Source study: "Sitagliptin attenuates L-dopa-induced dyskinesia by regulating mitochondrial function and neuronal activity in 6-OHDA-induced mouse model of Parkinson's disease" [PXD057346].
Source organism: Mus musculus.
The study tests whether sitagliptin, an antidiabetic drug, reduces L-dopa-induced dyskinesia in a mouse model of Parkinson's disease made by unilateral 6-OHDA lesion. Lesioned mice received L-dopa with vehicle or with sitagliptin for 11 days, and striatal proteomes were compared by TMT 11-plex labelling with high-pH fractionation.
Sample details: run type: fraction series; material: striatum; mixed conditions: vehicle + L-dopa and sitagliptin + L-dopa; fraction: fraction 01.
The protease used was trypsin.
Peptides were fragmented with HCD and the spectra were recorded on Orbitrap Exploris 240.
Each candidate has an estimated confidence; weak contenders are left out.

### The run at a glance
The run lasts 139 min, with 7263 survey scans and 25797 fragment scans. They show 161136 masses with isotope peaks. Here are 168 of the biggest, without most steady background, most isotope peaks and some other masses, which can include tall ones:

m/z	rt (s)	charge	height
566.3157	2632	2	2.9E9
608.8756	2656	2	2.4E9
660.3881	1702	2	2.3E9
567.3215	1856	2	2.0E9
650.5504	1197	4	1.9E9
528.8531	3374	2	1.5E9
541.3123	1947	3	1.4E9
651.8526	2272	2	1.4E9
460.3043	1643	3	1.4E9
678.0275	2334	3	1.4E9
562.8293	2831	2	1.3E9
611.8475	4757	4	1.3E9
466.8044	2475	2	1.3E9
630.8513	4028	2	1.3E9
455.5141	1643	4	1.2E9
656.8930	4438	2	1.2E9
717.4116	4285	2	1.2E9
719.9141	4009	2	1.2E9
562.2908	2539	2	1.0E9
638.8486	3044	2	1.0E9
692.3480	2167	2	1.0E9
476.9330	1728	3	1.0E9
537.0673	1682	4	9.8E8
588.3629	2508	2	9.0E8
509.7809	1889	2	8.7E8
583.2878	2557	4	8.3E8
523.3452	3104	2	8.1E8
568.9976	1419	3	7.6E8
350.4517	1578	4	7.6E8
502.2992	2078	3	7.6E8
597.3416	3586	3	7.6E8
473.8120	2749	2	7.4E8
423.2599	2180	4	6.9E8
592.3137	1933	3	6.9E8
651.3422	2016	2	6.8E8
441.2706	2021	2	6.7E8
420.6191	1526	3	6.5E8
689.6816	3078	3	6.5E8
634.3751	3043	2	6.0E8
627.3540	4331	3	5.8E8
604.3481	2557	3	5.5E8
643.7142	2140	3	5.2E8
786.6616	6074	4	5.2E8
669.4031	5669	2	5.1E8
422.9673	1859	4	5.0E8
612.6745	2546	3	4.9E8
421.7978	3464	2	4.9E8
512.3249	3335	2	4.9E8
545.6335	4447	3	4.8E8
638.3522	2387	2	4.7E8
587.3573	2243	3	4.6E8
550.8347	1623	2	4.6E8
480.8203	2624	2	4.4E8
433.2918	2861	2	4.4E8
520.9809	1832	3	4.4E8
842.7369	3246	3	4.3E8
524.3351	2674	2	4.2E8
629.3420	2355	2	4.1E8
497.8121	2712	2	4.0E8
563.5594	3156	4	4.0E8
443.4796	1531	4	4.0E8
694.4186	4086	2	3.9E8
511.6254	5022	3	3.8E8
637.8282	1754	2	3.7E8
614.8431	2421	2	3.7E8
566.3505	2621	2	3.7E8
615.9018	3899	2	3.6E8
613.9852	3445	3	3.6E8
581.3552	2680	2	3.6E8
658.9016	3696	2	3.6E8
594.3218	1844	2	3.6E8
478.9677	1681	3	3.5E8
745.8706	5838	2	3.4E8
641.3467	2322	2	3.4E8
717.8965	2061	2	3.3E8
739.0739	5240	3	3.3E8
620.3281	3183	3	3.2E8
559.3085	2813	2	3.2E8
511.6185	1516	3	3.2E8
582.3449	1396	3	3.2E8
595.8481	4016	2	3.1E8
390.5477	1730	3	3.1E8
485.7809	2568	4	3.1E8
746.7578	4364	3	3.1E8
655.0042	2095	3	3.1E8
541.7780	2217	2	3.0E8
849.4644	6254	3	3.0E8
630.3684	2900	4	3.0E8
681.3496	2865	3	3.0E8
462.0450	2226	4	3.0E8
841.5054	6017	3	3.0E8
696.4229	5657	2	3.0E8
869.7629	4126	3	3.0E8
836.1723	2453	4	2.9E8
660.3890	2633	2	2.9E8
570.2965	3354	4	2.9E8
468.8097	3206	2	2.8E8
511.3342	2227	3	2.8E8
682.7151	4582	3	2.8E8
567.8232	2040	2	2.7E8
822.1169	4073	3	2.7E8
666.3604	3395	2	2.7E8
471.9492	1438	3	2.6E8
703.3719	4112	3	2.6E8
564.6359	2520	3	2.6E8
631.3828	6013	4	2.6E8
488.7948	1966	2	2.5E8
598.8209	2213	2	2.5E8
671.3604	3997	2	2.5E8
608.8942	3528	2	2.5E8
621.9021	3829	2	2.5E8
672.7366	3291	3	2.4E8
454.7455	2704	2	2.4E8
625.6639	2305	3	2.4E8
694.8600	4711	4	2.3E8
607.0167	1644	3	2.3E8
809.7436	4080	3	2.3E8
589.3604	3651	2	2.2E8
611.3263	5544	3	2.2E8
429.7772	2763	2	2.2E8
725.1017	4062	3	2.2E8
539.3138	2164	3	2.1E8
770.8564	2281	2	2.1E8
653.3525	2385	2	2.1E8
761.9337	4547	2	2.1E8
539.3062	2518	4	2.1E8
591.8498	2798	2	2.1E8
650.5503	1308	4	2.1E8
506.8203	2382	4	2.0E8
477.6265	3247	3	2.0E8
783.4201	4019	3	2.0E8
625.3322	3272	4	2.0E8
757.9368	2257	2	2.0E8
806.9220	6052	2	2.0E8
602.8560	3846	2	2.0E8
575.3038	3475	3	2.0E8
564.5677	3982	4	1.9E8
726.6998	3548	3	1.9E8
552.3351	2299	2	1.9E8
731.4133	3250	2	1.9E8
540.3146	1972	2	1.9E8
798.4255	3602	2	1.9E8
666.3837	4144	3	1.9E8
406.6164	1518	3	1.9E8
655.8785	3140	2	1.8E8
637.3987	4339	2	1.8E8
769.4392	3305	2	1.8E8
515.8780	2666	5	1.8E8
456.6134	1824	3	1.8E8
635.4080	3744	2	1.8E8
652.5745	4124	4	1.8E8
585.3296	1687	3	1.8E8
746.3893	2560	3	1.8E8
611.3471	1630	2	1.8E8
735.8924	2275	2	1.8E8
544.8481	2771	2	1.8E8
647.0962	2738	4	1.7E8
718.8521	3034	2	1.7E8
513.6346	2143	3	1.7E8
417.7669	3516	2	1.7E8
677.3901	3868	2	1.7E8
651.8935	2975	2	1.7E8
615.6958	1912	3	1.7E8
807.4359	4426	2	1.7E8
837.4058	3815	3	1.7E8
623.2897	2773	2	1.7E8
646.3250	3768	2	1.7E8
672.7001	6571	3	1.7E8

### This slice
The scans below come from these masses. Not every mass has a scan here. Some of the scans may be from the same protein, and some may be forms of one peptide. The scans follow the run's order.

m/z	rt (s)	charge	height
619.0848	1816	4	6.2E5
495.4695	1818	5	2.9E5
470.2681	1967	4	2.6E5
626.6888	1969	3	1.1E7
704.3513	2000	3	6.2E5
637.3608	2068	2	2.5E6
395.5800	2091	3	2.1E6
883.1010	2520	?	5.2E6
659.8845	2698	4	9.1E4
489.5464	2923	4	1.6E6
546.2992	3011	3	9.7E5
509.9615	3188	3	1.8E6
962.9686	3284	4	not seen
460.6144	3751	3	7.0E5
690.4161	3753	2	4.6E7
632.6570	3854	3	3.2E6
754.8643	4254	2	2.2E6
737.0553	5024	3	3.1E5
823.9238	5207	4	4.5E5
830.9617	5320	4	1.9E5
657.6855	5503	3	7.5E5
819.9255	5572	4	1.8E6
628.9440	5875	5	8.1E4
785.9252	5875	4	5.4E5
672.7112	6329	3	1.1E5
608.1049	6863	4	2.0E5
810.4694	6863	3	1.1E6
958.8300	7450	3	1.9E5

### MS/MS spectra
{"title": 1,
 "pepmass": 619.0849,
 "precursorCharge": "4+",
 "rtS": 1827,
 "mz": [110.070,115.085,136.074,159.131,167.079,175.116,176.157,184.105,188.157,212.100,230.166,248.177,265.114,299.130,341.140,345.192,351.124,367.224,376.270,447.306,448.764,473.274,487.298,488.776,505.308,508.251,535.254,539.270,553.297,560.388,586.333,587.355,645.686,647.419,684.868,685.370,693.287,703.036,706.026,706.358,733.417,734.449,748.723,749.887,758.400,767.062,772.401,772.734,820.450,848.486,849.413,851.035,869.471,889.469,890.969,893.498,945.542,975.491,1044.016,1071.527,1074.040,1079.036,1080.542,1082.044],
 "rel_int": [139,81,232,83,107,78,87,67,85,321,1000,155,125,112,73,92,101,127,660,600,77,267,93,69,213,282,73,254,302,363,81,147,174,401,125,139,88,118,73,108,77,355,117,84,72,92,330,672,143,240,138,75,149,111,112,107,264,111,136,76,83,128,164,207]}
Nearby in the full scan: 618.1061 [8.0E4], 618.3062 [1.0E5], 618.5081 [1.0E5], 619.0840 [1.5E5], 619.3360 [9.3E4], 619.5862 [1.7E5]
Best candidate: (tmt)-HGDK(tmt)LTEEERSDLEK(tmt) (confidence 99%)
Peaks accounted for:
ion	m/z
imm(H)	110.07
cleaved tag	230.17
b1	367.22
y1	376.27
b4(2+)	448.76
y2-H2O	487.30
y6(2+)	488.78
y2	505.31
b3	539.27
y7(2+)	553.30
y12(3+)	645.69
b8(2+)	684.87
b8(2+) iso1	685.37
y14(3+)	703.04
y4	733.42
y5	820.45

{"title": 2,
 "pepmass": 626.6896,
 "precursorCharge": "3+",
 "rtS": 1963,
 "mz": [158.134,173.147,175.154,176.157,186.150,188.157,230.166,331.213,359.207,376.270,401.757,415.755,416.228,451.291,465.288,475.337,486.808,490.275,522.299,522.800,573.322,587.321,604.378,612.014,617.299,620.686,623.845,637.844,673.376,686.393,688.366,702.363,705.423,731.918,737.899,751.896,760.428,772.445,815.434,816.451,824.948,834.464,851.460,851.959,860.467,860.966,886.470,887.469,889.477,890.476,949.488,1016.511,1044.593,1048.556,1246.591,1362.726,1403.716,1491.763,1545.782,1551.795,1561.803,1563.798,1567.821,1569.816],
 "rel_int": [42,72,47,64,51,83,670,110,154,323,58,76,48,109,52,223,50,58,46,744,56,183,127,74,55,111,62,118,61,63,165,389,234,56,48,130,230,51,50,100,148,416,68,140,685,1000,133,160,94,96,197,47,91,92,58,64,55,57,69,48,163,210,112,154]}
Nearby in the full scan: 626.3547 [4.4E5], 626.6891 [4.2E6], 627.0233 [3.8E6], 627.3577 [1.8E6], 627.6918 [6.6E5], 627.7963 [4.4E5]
Best candidate: (tmt)-EGGK(tmt)VN(deam)ETEVK(tmt) (confidence 99%)
Peaks accounted for:
ion	m/z
cleaved tag	230.17
a1	331.21
b1	359.21
y1	376.27
b4(2+)	415.76
b2	416.23
b5(2+)	465.29
y2	475.34
b6(2+)	522.80
b7(2+)	587.32
y3	604.38
prec-H2O(3+)	620.69
b8(2+)	637.84
b9(2+)	702.36
y4	705.42
y9(2+)	731.92
b10(2+)	751.90
y10(2+)	760.43
y5-H2O	816.45
y5	834.46
y6	949.49
b6	1044.59
y7	1048.56
b9	1403.72

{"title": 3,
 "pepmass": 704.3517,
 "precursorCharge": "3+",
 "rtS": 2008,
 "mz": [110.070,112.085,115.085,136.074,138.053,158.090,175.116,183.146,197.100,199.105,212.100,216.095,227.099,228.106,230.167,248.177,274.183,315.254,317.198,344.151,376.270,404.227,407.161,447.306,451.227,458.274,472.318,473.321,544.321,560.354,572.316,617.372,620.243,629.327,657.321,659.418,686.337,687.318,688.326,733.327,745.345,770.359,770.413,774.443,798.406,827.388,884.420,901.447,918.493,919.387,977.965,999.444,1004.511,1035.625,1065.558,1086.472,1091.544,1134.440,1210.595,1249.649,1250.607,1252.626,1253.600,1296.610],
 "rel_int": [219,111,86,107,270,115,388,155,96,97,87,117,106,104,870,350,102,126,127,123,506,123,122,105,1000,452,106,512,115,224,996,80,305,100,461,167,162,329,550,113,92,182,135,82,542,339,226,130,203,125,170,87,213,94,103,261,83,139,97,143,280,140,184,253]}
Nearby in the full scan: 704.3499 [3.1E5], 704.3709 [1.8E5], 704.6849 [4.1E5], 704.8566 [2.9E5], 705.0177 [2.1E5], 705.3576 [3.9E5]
Best candidate: (tmt)-LDNPEPISN(deam)GRPQSNSR (confidence 90%)
Peaks accounted for:
ion	m/z
imm(R-NH3)	112.09
y1-NH3	158.09
y1	175.12
int(PE-CO)	199.11
int(NP)	212.10
int(QS)	216.10
int(PE)	227.10
cleaved tag	230.17
a1	315.25
y8(2+)	451.23
b2	458.27
a3	544.32
b3	572.32
y12(2+)	657.32
y6	688.33
a5	770.41
b5	798.41
y15(2+)	827.39
y8-NH3	884.42
y8	901.45
y9-NH3	999.44
y10-NH3	1086.47
b9	1210.60
y12-NH3	1296.61

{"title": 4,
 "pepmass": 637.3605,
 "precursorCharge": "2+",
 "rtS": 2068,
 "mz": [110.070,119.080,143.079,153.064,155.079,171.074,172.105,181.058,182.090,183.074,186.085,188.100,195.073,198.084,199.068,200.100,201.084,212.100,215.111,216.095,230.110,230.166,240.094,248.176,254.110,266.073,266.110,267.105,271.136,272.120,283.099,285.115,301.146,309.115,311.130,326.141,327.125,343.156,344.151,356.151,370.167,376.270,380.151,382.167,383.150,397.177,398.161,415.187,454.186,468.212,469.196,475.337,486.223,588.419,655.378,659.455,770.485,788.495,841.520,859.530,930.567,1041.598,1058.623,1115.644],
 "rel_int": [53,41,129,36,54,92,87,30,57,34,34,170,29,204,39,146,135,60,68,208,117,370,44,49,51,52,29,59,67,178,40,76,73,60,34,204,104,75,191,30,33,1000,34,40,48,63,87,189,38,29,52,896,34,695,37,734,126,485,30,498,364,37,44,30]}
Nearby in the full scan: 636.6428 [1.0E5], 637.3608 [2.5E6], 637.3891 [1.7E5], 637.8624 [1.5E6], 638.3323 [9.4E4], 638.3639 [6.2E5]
Best candidate: NTQAAEALVK(tmt) (confidence 99%)
Peaks accounted for:
ion	m/z
int(AA)	143.08
int(QA-CO)	172.11
int(AE-H2O)	183.07
a2	188.10
b2-H2O	198.08
b2-NH3	199.07
int(QA)	200.10
int(AE)	201.08
int(TQ-H2O)	212.10
b2	216.10
int(TQ)	230.11
cleaved tag	230.17
int(AAE-H2O)	254.11
int(QAA)	271.14
int(AAE)	272.12
int(TQA)	301.15
b3-H2O	326.14
b3-NH3	327.13
int(AAEA)	343.16
b3	344.15
y1	376.27
b4-H2O	397.18
b4-NH3	398.16
b4	415.19
b5-H2O	468.21
b5-NH3	469.20
y2	475.34
b5	486.22
y3	588.42
y4	659.46
y5-H2O	770.49
y5	788.50
y6-H2O	841.52
y6	859.53
y7	930.57
y8-NH3	1041.60
y8	1058.62

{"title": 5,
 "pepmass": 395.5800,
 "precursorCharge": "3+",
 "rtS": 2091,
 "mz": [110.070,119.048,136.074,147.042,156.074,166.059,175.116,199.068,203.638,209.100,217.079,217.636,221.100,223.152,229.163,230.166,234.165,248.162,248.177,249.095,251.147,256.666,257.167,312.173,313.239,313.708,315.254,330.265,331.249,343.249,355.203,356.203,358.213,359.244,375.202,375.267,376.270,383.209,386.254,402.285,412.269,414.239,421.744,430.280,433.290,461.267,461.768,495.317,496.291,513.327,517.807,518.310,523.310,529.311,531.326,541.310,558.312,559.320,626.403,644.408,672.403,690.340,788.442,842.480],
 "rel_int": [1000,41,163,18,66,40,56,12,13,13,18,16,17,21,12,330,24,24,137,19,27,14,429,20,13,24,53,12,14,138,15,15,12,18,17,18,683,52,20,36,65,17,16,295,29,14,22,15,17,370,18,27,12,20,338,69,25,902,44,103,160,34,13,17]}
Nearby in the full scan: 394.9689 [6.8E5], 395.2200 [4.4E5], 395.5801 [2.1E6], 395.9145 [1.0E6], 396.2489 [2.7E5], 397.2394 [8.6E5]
Best candidate: LFNAIIHK(tmt) (confidence 75%); or other (confidence 25%)
Peaks accounted for:
ion	m/z
imm(H)	110.07
int(IH-CO)	223.15
cleaved tag	230.17
int(IH)	251.15
y2(2+)	257.17
y3(2+)	313.71
y1-NH3	359.24
y1	376.27
y2-H2O	495.32
y2	513.33
b5-H2O	541.31
b5	559.32
y3	626.40
a6	644.41
b6	672.40

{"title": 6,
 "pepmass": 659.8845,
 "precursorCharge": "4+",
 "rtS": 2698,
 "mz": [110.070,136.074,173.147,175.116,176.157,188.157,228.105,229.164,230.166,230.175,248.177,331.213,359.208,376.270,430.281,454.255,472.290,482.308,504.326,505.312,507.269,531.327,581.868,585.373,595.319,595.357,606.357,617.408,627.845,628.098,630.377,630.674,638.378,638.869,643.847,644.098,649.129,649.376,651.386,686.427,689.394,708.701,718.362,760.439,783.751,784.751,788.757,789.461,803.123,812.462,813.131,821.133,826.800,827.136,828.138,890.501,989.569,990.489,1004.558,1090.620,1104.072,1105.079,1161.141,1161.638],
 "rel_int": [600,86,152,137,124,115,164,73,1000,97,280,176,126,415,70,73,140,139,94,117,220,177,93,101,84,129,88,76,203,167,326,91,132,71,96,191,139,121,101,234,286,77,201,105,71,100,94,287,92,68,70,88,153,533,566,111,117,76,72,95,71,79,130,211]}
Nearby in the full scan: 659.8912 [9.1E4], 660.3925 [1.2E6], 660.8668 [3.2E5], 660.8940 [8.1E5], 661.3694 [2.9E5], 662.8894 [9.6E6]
Best candidate: (tmt)-ELITTK(tmt)DTSPEK(tmt)TEK(tmt) (confidence 99%)
Peaks accounted for:
ion	m/z
cleaved tag	230.17
a1	331.21
b1	359.21
y1	376.27
b2	472.29
y4(2+)	482.31
y2	505.31
b3	585.37
y6(2+)	595.36
y3	606.36
b7(2+)	630.38
y7(2+)	638.87
b4	686.43
y8(2+)	689.39

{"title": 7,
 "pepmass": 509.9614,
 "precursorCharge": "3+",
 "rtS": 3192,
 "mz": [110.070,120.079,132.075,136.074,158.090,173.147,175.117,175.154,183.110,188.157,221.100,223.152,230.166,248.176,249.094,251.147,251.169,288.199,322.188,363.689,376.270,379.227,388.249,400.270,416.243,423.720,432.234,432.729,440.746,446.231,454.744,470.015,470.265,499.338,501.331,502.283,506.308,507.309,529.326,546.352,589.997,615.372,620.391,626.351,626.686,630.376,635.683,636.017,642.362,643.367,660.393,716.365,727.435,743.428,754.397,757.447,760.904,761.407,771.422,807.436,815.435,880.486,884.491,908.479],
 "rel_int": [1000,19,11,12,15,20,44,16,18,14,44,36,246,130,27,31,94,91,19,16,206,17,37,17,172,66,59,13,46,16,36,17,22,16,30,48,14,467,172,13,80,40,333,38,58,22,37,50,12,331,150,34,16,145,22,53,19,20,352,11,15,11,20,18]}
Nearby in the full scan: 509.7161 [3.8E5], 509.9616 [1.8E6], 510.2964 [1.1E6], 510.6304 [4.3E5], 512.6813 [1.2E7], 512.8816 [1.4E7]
Best candidate: (tmt)-WINQHLMK(tmt) (confidence 99%)
Peaks accounted for:
ion	m/z
imm(H)	110.07
int(HL-CO)	223.15
cleaved tag	230.17
int(HL)	251.15
y1	376.27
y4(2+)	379.23
a1	388.25
b1	416.24
b5-NH3(2+)	446.23
b5(2+)	454.74
a2	501.33
b6-H2O(2+)	502.28
y2	507.31
b2	529.33
a3	615.37
y3	620.39
b3	643.37
a4	743.43
b4-NH3	754.40
y4	757.45
b4	771.42
a5	880.49
b5	908.48

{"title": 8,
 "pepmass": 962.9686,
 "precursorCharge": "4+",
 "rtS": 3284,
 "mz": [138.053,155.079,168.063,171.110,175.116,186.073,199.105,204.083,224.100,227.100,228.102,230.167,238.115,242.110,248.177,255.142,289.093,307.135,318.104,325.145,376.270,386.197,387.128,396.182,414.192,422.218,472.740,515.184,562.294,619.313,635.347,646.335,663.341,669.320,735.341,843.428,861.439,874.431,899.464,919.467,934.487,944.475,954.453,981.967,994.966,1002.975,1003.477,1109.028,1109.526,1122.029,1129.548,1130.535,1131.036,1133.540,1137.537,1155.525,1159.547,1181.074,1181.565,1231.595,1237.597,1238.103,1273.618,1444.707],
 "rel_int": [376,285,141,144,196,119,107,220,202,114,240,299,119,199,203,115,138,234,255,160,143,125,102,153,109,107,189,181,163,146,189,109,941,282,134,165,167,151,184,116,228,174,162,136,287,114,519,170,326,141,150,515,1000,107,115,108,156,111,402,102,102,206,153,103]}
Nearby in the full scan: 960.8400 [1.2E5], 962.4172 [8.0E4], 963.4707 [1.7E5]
Best candidate: (tmt)-SGTSTPTTPGSTAITPGTPPSYSSRTPGTPGTPSYPR (confidence 90%)
Peaks accounted for:
ion	m/z
y1	175.12
int(PGS-H2O)	224.10
cleaved tag	230.17
int(PGS)	242.11
y2-NH3	255.14
int(PGSTA)	414.19
b4	562.29
y5	619.31
a5	635.35
b5	663.34
b7-H2O	843.43
b7	861.44
y8	874.43
b8-H2O	944.48
y18(2+)	954.45
y19(2+)	1002.98
y22-NH3(2+)	1122.03
y11	1129.55
y22(2+)	1130.54
y22(2+) iso1	1131.04
y24(2+)	1237.60
y24(2+) iso1	1238.10

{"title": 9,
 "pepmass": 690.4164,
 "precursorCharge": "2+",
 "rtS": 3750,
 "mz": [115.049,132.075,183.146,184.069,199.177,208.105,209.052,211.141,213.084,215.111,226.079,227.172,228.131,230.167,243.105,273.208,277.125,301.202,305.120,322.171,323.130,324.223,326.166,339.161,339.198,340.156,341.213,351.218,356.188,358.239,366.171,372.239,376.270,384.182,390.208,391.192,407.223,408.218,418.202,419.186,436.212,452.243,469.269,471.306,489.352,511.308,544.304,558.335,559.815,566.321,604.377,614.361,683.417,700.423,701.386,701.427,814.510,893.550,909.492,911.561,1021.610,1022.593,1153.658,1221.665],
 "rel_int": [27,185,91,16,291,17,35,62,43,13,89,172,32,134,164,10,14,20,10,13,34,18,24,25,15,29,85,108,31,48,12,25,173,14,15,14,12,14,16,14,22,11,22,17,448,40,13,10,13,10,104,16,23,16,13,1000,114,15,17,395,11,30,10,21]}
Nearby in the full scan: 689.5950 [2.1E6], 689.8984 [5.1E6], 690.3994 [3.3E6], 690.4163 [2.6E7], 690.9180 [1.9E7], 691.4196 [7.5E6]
Best candidate: LINQPLPDLK(tmt) (confidence 99%)
Peaks accounted for:
ion	m/z
int(PL-CO)	183.15
a2	199.18
int(PL)	211.14
int(PD)	213.08
int(NQ-CO)	215.11
b2	227.17
int(IN)	228.13
cleaved tag	230.17
int(NQ)	243.11
int(LPD)	326.17
int(QPL)	339.20
int(NQP)	340.16
b3	341.21
int(INQ)	356.19
y1	376.27
b4-NH3	452.24
b4	469.27
y2	489.35
y7-H2O(2+)	511.31
b5	566.32
y3	604.38
y4-H2O	683.42
y4	701.43
y5	814.51
y6-H2O	893.55
y6	911.56
y7-H2O	1021.61
y7-NH3	1022.59
y8	1153.66

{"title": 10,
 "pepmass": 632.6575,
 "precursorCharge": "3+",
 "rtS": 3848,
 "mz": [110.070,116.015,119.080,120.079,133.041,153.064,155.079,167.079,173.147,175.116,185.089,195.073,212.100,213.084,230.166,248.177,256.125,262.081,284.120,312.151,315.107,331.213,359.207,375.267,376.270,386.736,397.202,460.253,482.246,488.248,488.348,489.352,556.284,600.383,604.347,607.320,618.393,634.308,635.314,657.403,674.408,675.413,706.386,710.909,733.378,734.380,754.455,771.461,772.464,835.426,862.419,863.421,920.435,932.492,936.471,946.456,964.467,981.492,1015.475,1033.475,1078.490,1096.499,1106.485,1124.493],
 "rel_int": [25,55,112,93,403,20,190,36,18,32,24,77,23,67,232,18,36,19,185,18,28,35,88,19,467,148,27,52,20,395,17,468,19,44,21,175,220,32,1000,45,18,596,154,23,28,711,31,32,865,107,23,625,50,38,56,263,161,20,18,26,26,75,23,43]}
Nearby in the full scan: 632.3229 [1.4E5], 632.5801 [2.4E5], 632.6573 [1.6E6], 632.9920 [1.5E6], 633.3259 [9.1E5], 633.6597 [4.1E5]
Best candidate: (tmt)-EEFVETC(cam)PGELK(tmt) (confidence 99%)
Peaks accounted for:
ion	m/z
imm(F)	120.08
imm(C(cam))	133.04
int(PG)	155.08
cleaved tag	230.17
int(TC(cam))	262.08
int(PGE)	284.12
int(C(cam)PG)	315.11
a1	331.21
b1	359.21
y1	376.27
y5(2+)	386.74
int(PGEL)	397.20
a2	460.25
b2	488.25
y2	489.35
y3-H2O	600.38
a3	607.32
y3	618.39
b3	635.31
y4-H2O	657.40
y4	675.41
a4	706.39
b4	734.38
y5-H2O	754.46
y5	772.46
a5	835.43
b5	863.42
y6	932.49
a6	936.47
b6-H2O	946.46
b6	964.47
a7	1096.50
b7-H2O	1106.49
b7	1124.49

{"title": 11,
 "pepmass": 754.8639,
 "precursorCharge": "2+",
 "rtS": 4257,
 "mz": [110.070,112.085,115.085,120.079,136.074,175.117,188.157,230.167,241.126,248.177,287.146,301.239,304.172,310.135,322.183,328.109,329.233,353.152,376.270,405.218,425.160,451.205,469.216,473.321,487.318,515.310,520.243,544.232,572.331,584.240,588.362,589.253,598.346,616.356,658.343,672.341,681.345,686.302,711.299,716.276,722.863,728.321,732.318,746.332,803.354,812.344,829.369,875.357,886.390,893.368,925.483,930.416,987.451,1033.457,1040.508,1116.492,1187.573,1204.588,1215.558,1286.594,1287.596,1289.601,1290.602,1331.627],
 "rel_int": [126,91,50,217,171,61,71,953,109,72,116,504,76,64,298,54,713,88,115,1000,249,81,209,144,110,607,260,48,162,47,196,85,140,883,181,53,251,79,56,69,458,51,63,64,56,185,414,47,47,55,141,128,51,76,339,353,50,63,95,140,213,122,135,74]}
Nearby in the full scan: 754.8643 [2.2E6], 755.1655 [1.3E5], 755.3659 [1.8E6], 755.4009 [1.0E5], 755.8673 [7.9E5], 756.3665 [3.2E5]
Best candidate: (tmt)-VWTPPDDFRM(ox) (confidence 99%)
Peaks accounted for:
ion	m/z
imm(R-NH3)	112.09
imm(F)	120.08
cleaved tag	230.17
a1	301.24
int(PPD)	310.14
int(PDD)	328.11
b1	329.23
y3-CH4SO	405.22
int(PPDD)	425.16
y3-H2O	451.21
y3	469.22
a2	487.32
b2	515.31
y4-CH4SO	520.24
y4	584.24
a3	588.36
b3-H2O	598.35
b3	616.36
b9(2+)	672.34
prec-CH4SO(2+)	722.86
int(PPDDFR)	728.32
y6-CH4SO	732.32
y7-CH4SO	829.37
y7-H2O	875.36
y7	893.37
b6	925.48
y8-CH4SO	930.42
b7	1040.51
y9-CH4SO	1116.49
b8	1187.57

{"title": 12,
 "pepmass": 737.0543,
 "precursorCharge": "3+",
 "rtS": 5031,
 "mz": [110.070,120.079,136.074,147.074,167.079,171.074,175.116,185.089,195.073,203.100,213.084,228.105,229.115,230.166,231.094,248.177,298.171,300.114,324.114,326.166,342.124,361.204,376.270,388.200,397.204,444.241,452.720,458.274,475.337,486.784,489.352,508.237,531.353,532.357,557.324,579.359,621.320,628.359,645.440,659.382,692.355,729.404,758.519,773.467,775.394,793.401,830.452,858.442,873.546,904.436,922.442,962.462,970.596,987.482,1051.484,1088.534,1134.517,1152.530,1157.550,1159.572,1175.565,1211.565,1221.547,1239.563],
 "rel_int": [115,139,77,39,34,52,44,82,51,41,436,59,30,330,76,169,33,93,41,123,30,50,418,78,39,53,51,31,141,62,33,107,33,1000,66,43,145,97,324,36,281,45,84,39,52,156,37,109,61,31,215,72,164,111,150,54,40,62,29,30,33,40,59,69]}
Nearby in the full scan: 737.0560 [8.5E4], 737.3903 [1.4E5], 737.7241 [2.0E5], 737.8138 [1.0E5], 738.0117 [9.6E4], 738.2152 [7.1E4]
Best candidate: (tmt)-MM(ox)LATEETSPDLIGVK(tmt) (confidence 95%)
Peaks accounted for:
ion	m/z
int(SP-H2O)	167.08
int(SP)	185.09
int(TE-CO)	203.10
int(PD)	213.08
int(DL)	229.12
cleaved tag	230.17
int(TE)	231.09
int(SPD)	300.11
int(PDL)	326.17
b1	361.20
y1	376.27
b2-CH4SO	444.24
y2	475.34
b2	508.24
y3	532.36
b3-CH4SO	557.32
b3	621.32
b4-CH4SO	628.36
y4	645.44
b4	692.36
b5-CH4SO	729.40
y5	758.52
b5-H2O	775.39
b5	793.40
b6-CH4SO	858.44
y6	873.55
b6-H2O	904.44
b6	922.44
y7	970.60
b7-CH4SO	987.48
b7	1051.48
b8-CH4SO	1088.53
b8-H2O	1134.52
b8	1152.53
b9-CH4SO	1175.57
a9	1211.57
b9-H2O	1221.55
b9	1239.56

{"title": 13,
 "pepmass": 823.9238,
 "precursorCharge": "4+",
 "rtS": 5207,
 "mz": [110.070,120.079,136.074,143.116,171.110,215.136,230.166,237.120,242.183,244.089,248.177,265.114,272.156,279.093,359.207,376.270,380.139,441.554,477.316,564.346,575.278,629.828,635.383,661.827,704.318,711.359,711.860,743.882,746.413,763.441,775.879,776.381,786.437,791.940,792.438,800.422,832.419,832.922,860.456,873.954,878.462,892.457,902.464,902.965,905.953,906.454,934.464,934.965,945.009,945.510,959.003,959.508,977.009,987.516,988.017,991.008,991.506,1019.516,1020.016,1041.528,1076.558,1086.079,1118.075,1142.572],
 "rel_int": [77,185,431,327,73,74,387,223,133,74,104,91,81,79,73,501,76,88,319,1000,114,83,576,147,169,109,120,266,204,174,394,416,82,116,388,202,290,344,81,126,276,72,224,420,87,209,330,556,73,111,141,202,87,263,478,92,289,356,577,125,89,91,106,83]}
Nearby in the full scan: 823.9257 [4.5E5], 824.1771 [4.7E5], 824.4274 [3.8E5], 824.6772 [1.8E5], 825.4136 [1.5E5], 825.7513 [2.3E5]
Best candidate: (tmt)-ESEEM(ox)GGK(tmt)VELFGLGITYDQASTK(tmt) (confidence 99%)
Peaks accounted for:
ion	m/z
imm(F)	120.08
imm(Y)	136.07
int(GL-CO)	143.12
int(GL)	171.11
int(IT)	215.14
cleaved tag	230.17
int(TY-CO)	237.12
int(DQ)	244.09
int(TY)	265.11
int(GIT)	272.16
int(YD)	279.09
b1	359.21
y1	376.27
int(TYD)	380.14
y2	477.32
y3	564.35
b3	575.28
y4	635.38
b8(2+)	661.83
b4	704.32
b9(2+)	711.36
b9(2+) iso1	711.86
y5-NH3	746.41
y5	763.44
b10(2+)	775.88
b10(2+) iso1	776.38
b11(2+)	832.42
b11(2+) iso1	832.92
y6-H2O	860.46
y6	878.46
b12(2+)	905.95
b13(2+)	934.46
b13(2+) iso1	934.97
y16-H2O(2+)	977.01
b14(2+)	991.01
b15(2+)	1019.52
b15(2+) iso1	1020.02
y7	1041.53
b17-NH3(2+)	1118.08
y8	1142.57

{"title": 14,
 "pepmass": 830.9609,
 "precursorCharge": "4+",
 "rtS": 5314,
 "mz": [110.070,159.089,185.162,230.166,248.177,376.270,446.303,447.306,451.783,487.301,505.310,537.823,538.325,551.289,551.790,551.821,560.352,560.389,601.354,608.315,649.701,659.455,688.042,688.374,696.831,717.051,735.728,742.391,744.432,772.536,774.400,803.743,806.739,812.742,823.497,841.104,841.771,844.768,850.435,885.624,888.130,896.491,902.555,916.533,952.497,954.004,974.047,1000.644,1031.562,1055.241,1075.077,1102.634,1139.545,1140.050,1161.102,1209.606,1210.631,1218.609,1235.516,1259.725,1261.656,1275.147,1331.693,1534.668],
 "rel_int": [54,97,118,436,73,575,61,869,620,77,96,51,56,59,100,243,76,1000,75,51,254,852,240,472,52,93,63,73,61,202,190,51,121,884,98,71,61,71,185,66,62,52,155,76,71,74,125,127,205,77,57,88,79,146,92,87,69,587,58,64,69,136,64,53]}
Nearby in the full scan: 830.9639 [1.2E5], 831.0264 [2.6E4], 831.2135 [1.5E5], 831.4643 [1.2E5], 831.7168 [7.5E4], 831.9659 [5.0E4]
Best candidate: (tmt)-SK(tmt)LDAEVSK(tmt)WDDSGN(deam)DIIVLAK(tmt) (confidence 95%)
Peaks accounted for:
ion	m/z
imm(W)	159.09
cleaved tag	230.17
y1	376.27
y2	447.31
b4(2+)	451.78
b5(2+)	487.30
b6(2+)	551.82
y3	560.39
b7(2+)	601.35
b11(3+)	649.70
y4	659.46
b12(3+)	688.04
b12(3+) iso1	688.37
b13(3+)	717.05
y5	772.54
b15(3+)	774.40
b16(3+)	812.74
b9(2+)	823.50
b17(3+)	850.44
y6	885.62
b18(3+)	888.13
b4	902.56
b10(2+)	916.53
b11(2+)	974.05
y7	1000.64
b12(2+)	1031.56
b13(2+)	1075.08
b6	1102.63
b15(2+)	1161.10
b16-H2O(2+)	1209.61
b16(2+)	1218.61
y10	1259.73
b17(2+)	1275.15
b18(2+)	1331.69

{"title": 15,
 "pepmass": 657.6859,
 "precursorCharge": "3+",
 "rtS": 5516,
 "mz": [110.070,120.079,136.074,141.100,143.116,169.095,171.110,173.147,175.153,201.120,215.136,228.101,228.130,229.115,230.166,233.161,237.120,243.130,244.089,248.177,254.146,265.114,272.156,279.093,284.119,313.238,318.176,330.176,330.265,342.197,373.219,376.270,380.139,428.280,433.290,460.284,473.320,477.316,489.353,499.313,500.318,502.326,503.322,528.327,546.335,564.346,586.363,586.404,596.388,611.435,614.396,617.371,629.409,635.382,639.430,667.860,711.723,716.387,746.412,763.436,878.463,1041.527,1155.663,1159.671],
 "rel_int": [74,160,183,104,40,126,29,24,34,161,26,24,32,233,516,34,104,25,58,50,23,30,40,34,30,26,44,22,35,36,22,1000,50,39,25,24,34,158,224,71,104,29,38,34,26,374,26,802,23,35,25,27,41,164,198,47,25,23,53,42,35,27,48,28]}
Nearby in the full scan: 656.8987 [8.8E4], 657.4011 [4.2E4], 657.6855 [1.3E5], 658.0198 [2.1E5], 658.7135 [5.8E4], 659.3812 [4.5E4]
Relative to scan 13, this peptide measures about 1321.63 Da lighter. Shared peaks include that scan's y1, y2, y3, y4, y5, y6 and y7.
Best candidate: VELFGLGITYDQASTK(tmt) (confidence 99%)
Peaks accounted for:
ion	m/z
imm(F)	120.08
imm(Y)	136.07
int(GL-CO)	143.12
int(GL)	171.11
a2	201.12
int(IT)	215.14
int(GLG)	228.13
b2	229.12
cleaved tag	230.17
int(TY-CO)	237.12
int(EL)	243.13
int(DQ)	244.09
int(GIT-H2O)	254.15
int(TY)	265.11
int(GIT)	272.16
int(YD)	279.09
int(LFG)	318.18
b3	342.20
y5-H2O(2+)	373.22
y1	376.27
int(TYD)	380.14
y2	477.32
y3-H2O	546.34
y3	564.35
y4-H2O	617.37
y4	635.38
b7	716.39
y5-NH3	746.41
y5	763.44
y6	878.46
y7	1041.53

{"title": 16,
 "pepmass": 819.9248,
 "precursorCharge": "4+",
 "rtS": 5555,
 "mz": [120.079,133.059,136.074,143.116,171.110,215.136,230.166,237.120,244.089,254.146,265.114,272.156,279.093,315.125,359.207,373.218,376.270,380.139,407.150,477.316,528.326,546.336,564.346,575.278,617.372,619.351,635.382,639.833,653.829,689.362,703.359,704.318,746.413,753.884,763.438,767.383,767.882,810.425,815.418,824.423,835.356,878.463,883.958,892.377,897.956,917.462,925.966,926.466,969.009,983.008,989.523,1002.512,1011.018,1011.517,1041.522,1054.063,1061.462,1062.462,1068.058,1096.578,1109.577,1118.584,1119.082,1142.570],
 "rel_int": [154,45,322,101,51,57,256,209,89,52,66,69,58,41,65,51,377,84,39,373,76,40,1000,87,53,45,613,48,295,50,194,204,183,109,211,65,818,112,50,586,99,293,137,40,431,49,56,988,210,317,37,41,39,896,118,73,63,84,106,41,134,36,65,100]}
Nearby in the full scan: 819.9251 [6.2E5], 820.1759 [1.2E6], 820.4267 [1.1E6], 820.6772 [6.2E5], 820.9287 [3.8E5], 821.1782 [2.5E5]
Relative to scan 13, the neutral mass is about 16.00 Da lighter. Shared peaks include that scan's y1, y2, y3, y4, y5, y6, y7 and y8. Shifted by that mass, divided by the ion's charge: scan 13's b8(2+) to 653.83, b9(2+) to 703.36, b10(2+) to 767.88, b11(2+) to 824.42, b12(2+) to 897.96.
Best candidate: (tmt)-ESEEMGGK(tmt)VELFGLGITYDQASTK(tmt) (confidence 99%)
Peaks accounted for:
ion	m/z
imm(F)	120.08
imm(Y)	136.07
int(GL-CO)	143.12
int(GL)	171.11
int(IT)	215.14
cleaved tag	230.17
int(TY-CO)	237.12
int(DQ)	244.09
int(GIT-H2O)	254.15
int(TY)	265.11
int(GIT)	272.16
int(YD)	279.09
int(DQA)	315.13
b1	359.21
y5-H2O(2+)	373.22
y1	376.27
int(TYD)	380.14
int(YDQ)	407.15
y2	477.32
y3-H2O	546.34
y3	564.35
b3	575.28
y4-H2O	617.37
y4	635.38
b8(2+)	653.83
b9(2+)	703.36
b4	704.32
y5-NH3	746.41
y5	763.44
b10(2+)	767.88
b11-H2O(2+)	815.42
b11(2+)	824.42
b5	835.36
y6	878.46
b6	892.38
b12(2+)	897.96
b13-H2O(2+)	917.46
b13(2+)	926.47
b14(2+)	983.01
b15-H2O(2+)	1002.51
b15(2+)	1011.52
y7	1041.52
b16(2+)	1068.06
b17-H2O(2+)	1109.58
b17(2+)	1118.58
b17(2+) iso1	1119.08
y8	1142.57

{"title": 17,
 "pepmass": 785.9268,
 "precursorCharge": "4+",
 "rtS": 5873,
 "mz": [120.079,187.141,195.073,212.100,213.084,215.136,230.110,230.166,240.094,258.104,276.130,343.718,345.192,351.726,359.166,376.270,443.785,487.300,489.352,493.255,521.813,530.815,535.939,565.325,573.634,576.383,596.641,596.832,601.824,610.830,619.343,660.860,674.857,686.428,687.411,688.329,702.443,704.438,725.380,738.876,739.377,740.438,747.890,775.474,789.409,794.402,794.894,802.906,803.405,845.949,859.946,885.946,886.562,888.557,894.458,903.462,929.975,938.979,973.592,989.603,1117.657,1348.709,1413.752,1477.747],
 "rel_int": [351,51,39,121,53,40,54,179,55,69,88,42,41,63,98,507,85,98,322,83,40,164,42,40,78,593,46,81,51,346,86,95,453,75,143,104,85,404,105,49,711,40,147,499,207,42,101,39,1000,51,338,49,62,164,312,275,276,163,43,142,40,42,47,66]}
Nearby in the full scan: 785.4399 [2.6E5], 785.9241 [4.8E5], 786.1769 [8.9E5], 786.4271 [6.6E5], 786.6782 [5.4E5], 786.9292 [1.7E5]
Best candidate: (tmt)-K(tmt)DALSSC(cam)QEQLSAFQTLAQSLK(tmt) (confidence 99%)
Peaks accounted for:
ion	m/z
imm(F)	120.08
int(TL-CO)	187.14
int(QT-H2O)	212.10
int(TL)	215.14
int(QT)	230.11
cleaved tag	230.17
int(QE-H2O)	240.09
int(QE)	258.10
int(FQ)	276.13
y4-H2O(2+)	343.72
b2(2+)	351.73
y1	376.27
b4(2+)	443.79
b5(2+)	487.30
y2	489.35
b6-H2O(2+)	521.81
b6(2+)	530.82
y3	576.38
b7-H2O(2+)	601.82
b7(2+)	610.83
b8(2+)	674.86
y4-H2O	686.43
y4-NH3	687.41
b2	702.44
y4	704.44
b9(2+)	739.38
y5	775.47
b10-H2O(2+)	794.40
b10-NH3(2+)	794.89
b10(2+)	803.41
b11(2+)	859.95
b4	886.56
y6	888.56
b12-H2O(2+)	894.46
b12(2+)	903.46
b13-H2O(2+)	929.98
b13(2+)	938.98
b5	973.59
y7	989.60
y8	1117.66
b8	1348.71
b9	1477.75

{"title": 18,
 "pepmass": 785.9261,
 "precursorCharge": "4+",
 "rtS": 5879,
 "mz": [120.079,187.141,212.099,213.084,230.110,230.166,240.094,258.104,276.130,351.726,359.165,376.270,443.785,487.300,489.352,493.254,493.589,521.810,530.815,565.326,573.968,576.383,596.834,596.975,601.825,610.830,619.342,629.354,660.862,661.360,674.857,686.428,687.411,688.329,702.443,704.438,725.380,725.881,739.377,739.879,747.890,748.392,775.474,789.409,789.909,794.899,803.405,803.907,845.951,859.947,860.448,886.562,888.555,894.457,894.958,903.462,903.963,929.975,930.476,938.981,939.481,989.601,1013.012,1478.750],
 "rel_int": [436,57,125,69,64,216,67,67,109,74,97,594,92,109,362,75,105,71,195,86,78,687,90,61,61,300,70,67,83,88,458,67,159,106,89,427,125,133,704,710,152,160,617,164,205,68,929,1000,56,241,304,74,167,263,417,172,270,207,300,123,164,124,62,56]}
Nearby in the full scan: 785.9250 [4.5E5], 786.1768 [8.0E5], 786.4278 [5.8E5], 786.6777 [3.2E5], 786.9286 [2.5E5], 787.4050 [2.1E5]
The same precursor as scan 17 and at about the same time. The peaks in common include scan 17's b13(2+), y1, y2, y3, y4, y5, y6 and y7.
Best candidate: (tmt)-K(tmt)DALSSC(cam)QEQLSAFQTLAQSLK(tmt) (confidence 99%)
Peaks accounted for:
ion	m/z
imm(F)	120.08
int(QT-H2O)	212.10
int(QT)	230.11
cleaved tag	230.17
int(QE-H2O)	240.09
int(QE)	258.10
int(FQ)	276.13
b2(2+)	351.73
y1	376.27
b4(2+)	443.79
b5(2+)	487.30
y2	489.35
b6-H2O(2+)	521.81
b6(2+)	530.82
y3	576.38
b7-H2O(2+)	601.83
b7(2+)	610.83
b8(2+)	674.86
y4-H2O	686.43
y4-NH3	687.41
b2	702.44
y4	704.44
b9(2+)	739.38
b9(2+) iso1	739.88
y5	775.47
b10-NH3(2+)	794.90
b10(2+)	803.41
b10(2+) iso1	803.91
b11(2+)	859.95
b11(2+) iso1	860.45
b4	886.56
y6	888.56
b12-H2O(2+)	894.46
b12-H2O(2+) iso1	894.96
b12(2+)	903.46
b12(2+) iso1	903.96
b13-H2O(2+)	929.98
b13-H2O(2+) iso1	930.48
b13(2+)	938.98
b13(2+) iso1	939.48
y7	989.60

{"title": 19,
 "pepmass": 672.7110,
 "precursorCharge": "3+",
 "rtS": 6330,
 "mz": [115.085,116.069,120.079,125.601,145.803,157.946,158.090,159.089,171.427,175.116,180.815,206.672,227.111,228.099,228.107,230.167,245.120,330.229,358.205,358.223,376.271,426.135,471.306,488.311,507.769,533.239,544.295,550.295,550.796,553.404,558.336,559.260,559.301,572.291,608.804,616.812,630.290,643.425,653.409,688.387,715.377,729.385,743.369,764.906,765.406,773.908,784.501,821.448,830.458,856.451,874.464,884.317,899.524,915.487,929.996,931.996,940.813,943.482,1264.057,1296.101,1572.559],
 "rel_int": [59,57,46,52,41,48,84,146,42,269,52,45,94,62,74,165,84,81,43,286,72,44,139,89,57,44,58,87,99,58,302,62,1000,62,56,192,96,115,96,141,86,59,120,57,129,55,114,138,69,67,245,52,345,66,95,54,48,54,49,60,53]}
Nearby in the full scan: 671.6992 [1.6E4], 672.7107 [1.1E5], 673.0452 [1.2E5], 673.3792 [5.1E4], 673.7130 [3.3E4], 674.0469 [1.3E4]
Best candidate: (tmt)-QLSLLDSRWEALLSR (confidence 99%)
Peaks accounted for:
ion	m/z
y1-NH3	158.09
imm(W)	159.09
y1	175.12
cleaved tag	230.17
y2-NH3	245.12
a1	330.23
y3-NH3	358.21
b1	358.22
b2	471.31
y4	488.31
y9-H2O(2+)	550.30
y9-H2O(2+) iso1	550.80
b3	558.34
y9(2+)	559.30
y10(2+)	616.81
b4-H2O	653.41
y6	688.39
b10(2+)	729.39
b11(2+)	764.91
b5	784.50
b12(2+)	821.45
y7-H2O	856.45
y7	874.46
b6	899.52

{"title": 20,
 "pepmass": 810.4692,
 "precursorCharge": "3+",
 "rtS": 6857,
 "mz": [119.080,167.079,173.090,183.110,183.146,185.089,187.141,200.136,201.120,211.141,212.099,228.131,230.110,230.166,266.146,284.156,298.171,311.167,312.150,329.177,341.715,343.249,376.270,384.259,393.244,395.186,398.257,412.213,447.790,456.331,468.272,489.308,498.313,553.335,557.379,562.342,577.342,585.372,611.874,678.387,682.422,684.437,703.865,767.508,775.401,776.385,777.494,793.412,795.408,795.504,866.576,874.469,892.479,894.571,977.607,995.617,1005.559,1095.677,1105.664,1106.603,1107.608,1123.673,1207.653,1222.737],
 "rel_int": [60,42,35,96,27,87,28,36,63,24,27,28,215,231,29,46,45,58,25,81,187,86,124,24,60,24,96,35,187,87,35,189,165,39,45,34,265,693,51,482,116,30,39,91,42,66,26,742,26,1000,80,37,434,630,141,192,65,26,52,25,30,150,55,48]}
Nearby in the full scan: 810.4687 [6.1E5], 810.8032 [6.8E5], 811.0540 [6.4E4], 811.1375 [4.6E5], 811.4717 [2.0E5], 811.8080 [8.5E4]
Best candidate: (tmt)-LLEPLVTQVTTLVN(deam)TNSK(tmt) (confidence 99%)
Peaks accounted for:
ion	m/z
int(VT-H2O)	183.11
int(PL-CO)	183.15
int(QV-CO)	200.14
int(VT)	201.12
int(PL)	211.14
int(TQ-H2O)	212.10
int(QV)	228.13
int(TQ)	230.11
cleaved tag	230.17
int(VTQ-H2O)	311.17
int(VTQ)	329.18
b1	343.25
y1	376.27
b2	456.33
a3	557.38
y3	577.34
b3	585.37
y4	678.39
b4	682.42
a5	767.51
y5-H2O	775.40
y5-NH3	776.39
b5-H2O	777.49
y5	793.41
b5	795.50
a6	866.58
y6-H2O	874.47
y6	892.48
b6	894.57
b7-H2O	977.61
b7	995.62
y7	1005.56
a8	1095.68
b8-H2O	1105.66
y8	1106.60
y8 iso1	1107.61
b8	1123.67
y9	1207.65
b9	1222.74

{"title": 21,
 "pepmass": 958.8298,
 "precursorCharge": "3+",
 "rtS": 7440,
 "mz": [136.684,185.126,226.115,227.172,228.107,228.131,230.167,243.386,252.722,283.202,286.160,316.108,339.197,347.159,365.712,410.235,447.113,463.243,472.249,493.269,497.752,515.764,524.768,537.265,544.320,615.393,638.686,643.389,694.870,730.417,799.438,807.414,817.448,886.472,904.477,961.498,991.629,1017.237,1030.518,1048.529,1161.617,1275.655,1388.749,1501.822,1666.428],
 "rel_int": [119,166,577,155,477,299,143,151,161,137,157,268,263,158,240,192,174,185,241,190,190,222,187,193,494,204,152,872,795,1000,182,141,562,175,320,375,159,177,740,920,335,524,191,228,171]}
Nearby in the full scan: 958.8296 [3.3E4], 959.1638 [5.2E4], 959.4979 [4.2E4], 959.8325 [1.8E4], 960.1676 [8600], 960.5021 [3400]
Best candidate: (tmt)-LSNVSSSGSINLLESPQLATLAEDVT (confidence 90%)
Peaks accounted for:
ion	m/z
int(LA)	185.13
int(PQ)	226.12
int(LL)	227.17
int(IN)	228.13
cleaved tag	230.17
int(AED)	316.11
int(PQL)	339.20
int(PQLA)	410.24
b3	544.32
a4	615.39
b4	643.39
b5	730.42
b6-H2O	799.44
b6	817.45
b7-H2O	886.47
b7	904.48
b8	961.50
b9-H2O	1030.52
b9	1048.53
b10	1161.62
b11	1275.66
b12	1388.75
b13	1501.82

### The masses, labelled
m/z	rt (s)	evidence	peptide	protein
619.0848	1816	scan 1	(tmt)-HGDK(tmt)LTEEERSDLEK(tmt)	Dst
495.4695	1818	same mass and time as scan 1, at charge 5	(tmt)-HGDK(tmt)LTEEERSDLEK(tmt)	Dst
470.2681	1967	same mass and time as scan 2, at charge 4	(tmt)-EGGK(tmt)VN(deam)ETEVK(tmt)	Map2
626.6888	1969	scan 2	(tmt)-EGGK(tmt)VN(deam)ETEVK(tmt)	Map2
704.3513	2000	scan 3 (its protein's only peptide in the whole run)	(tmt)-LDNPEPISN(deam)GRPQSNSR	Psen1 (rests on one peptide)
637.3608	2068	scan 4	NTQAAEALVK(tmt)	Dst
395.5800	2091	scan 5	LFNAIIHK(tmt) (uncertain)	Dst, if the peptide is right
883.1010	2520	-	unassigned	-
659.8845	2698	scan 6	(tmt)-ELITTK(tmt)DTSPEK(tmt)TEK(tmt)	Map2
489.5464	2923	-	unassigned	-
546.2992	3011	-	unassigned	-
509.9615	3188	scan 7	(tmt)-WINQHLMK(tmt)	Dst
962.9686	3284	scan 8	(tmt)-SGTSTPTTPGSTAITPGTPPSYSSRTPGTPGTPSYPR	Map2
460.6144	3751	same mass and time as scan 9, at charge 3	LINQPLPDLK(tmt)	Map2
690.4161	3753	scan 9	LINQPLPDLK(tmt)	Map2
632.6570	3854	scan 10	(tmt)-EEFVETC(cam)PGELK(tmt)	Map2
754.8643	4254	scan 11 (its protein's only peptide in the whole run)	(tmt)-VWTPPDDFRM(ox)	Mrpl13 (rests on one peptide)
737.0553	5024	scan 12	(tmt)-MM(ox)LATEETSPDLIGVK(tmt)	Dst
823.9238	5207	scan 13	(tmt)-ESEEM(ox)GGK(tmt)VELFGLGITYDQASTK(tmt)	Map2
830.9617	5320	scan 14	(tmt)-SK(tmt)LDAEVSK(tmt)WDDSGN(deam)DIIVLAK(tmt)	Ctnna1
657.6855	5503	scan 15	VELFGLGITYDQASTK(tmt)	Map2
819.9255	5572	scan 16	(tmt)-ESEEMGGK(tmt)VELFGLGITYDQASTK(tmt)	Map2
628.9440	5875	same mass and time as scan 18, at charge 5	(tmt)-K(tmt)DALSSC(cam)QEQLSAFQTLAQSLK(tmt)	Dst
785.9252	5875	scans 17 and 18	(tmt)-K(tmt)DALSSC(cam)QEQLSAFQTLAQSLK(tmt)	Dst
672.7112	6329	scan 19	(tmt)-QLSLLDSRWEALLSR	Dst
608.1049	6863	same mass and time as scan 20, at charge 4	(tmt)-LLEPLVTQVTTLVN(deam)TNSK(tmt)	Ctnna1
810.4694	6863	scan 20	(tmt)-LLEPLVTQVTTLVN(deam)TNSK(tmt)	Ctnna1
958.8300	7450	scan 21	(tmt)-LSNVSSSGSINLLESPQLATLAEDVT	Map2

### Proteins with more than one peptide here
- Scans 1, 4, 7, 12, 17, 18 and 19: 6 peptides of Dystonin (Dst, Q91ZU6). These scans cover residues 44-51, 1179-1188, 1501-1515, 4295-4316, 5168-5183 and 5405-5419 of its 7393 residues. Scan 5 may belong here too.
- Scans 2, 6, 8, 9, 10, 13, 15, 16 and 21: 8 peptides of Microtubule-associated protein 2 (Map2, P20357). These scans cover residues 981-1019, 1107-1117, 1273-1284, 1592-1628, 1663-1672 and 1795-1820 of its 1828 residues.
- Scans 14 and 20: 2 peptides of Catenin alpha-1 (Ctnna1, P26231). These scans cover residues 28-45 and 696-717 of its 906 residues.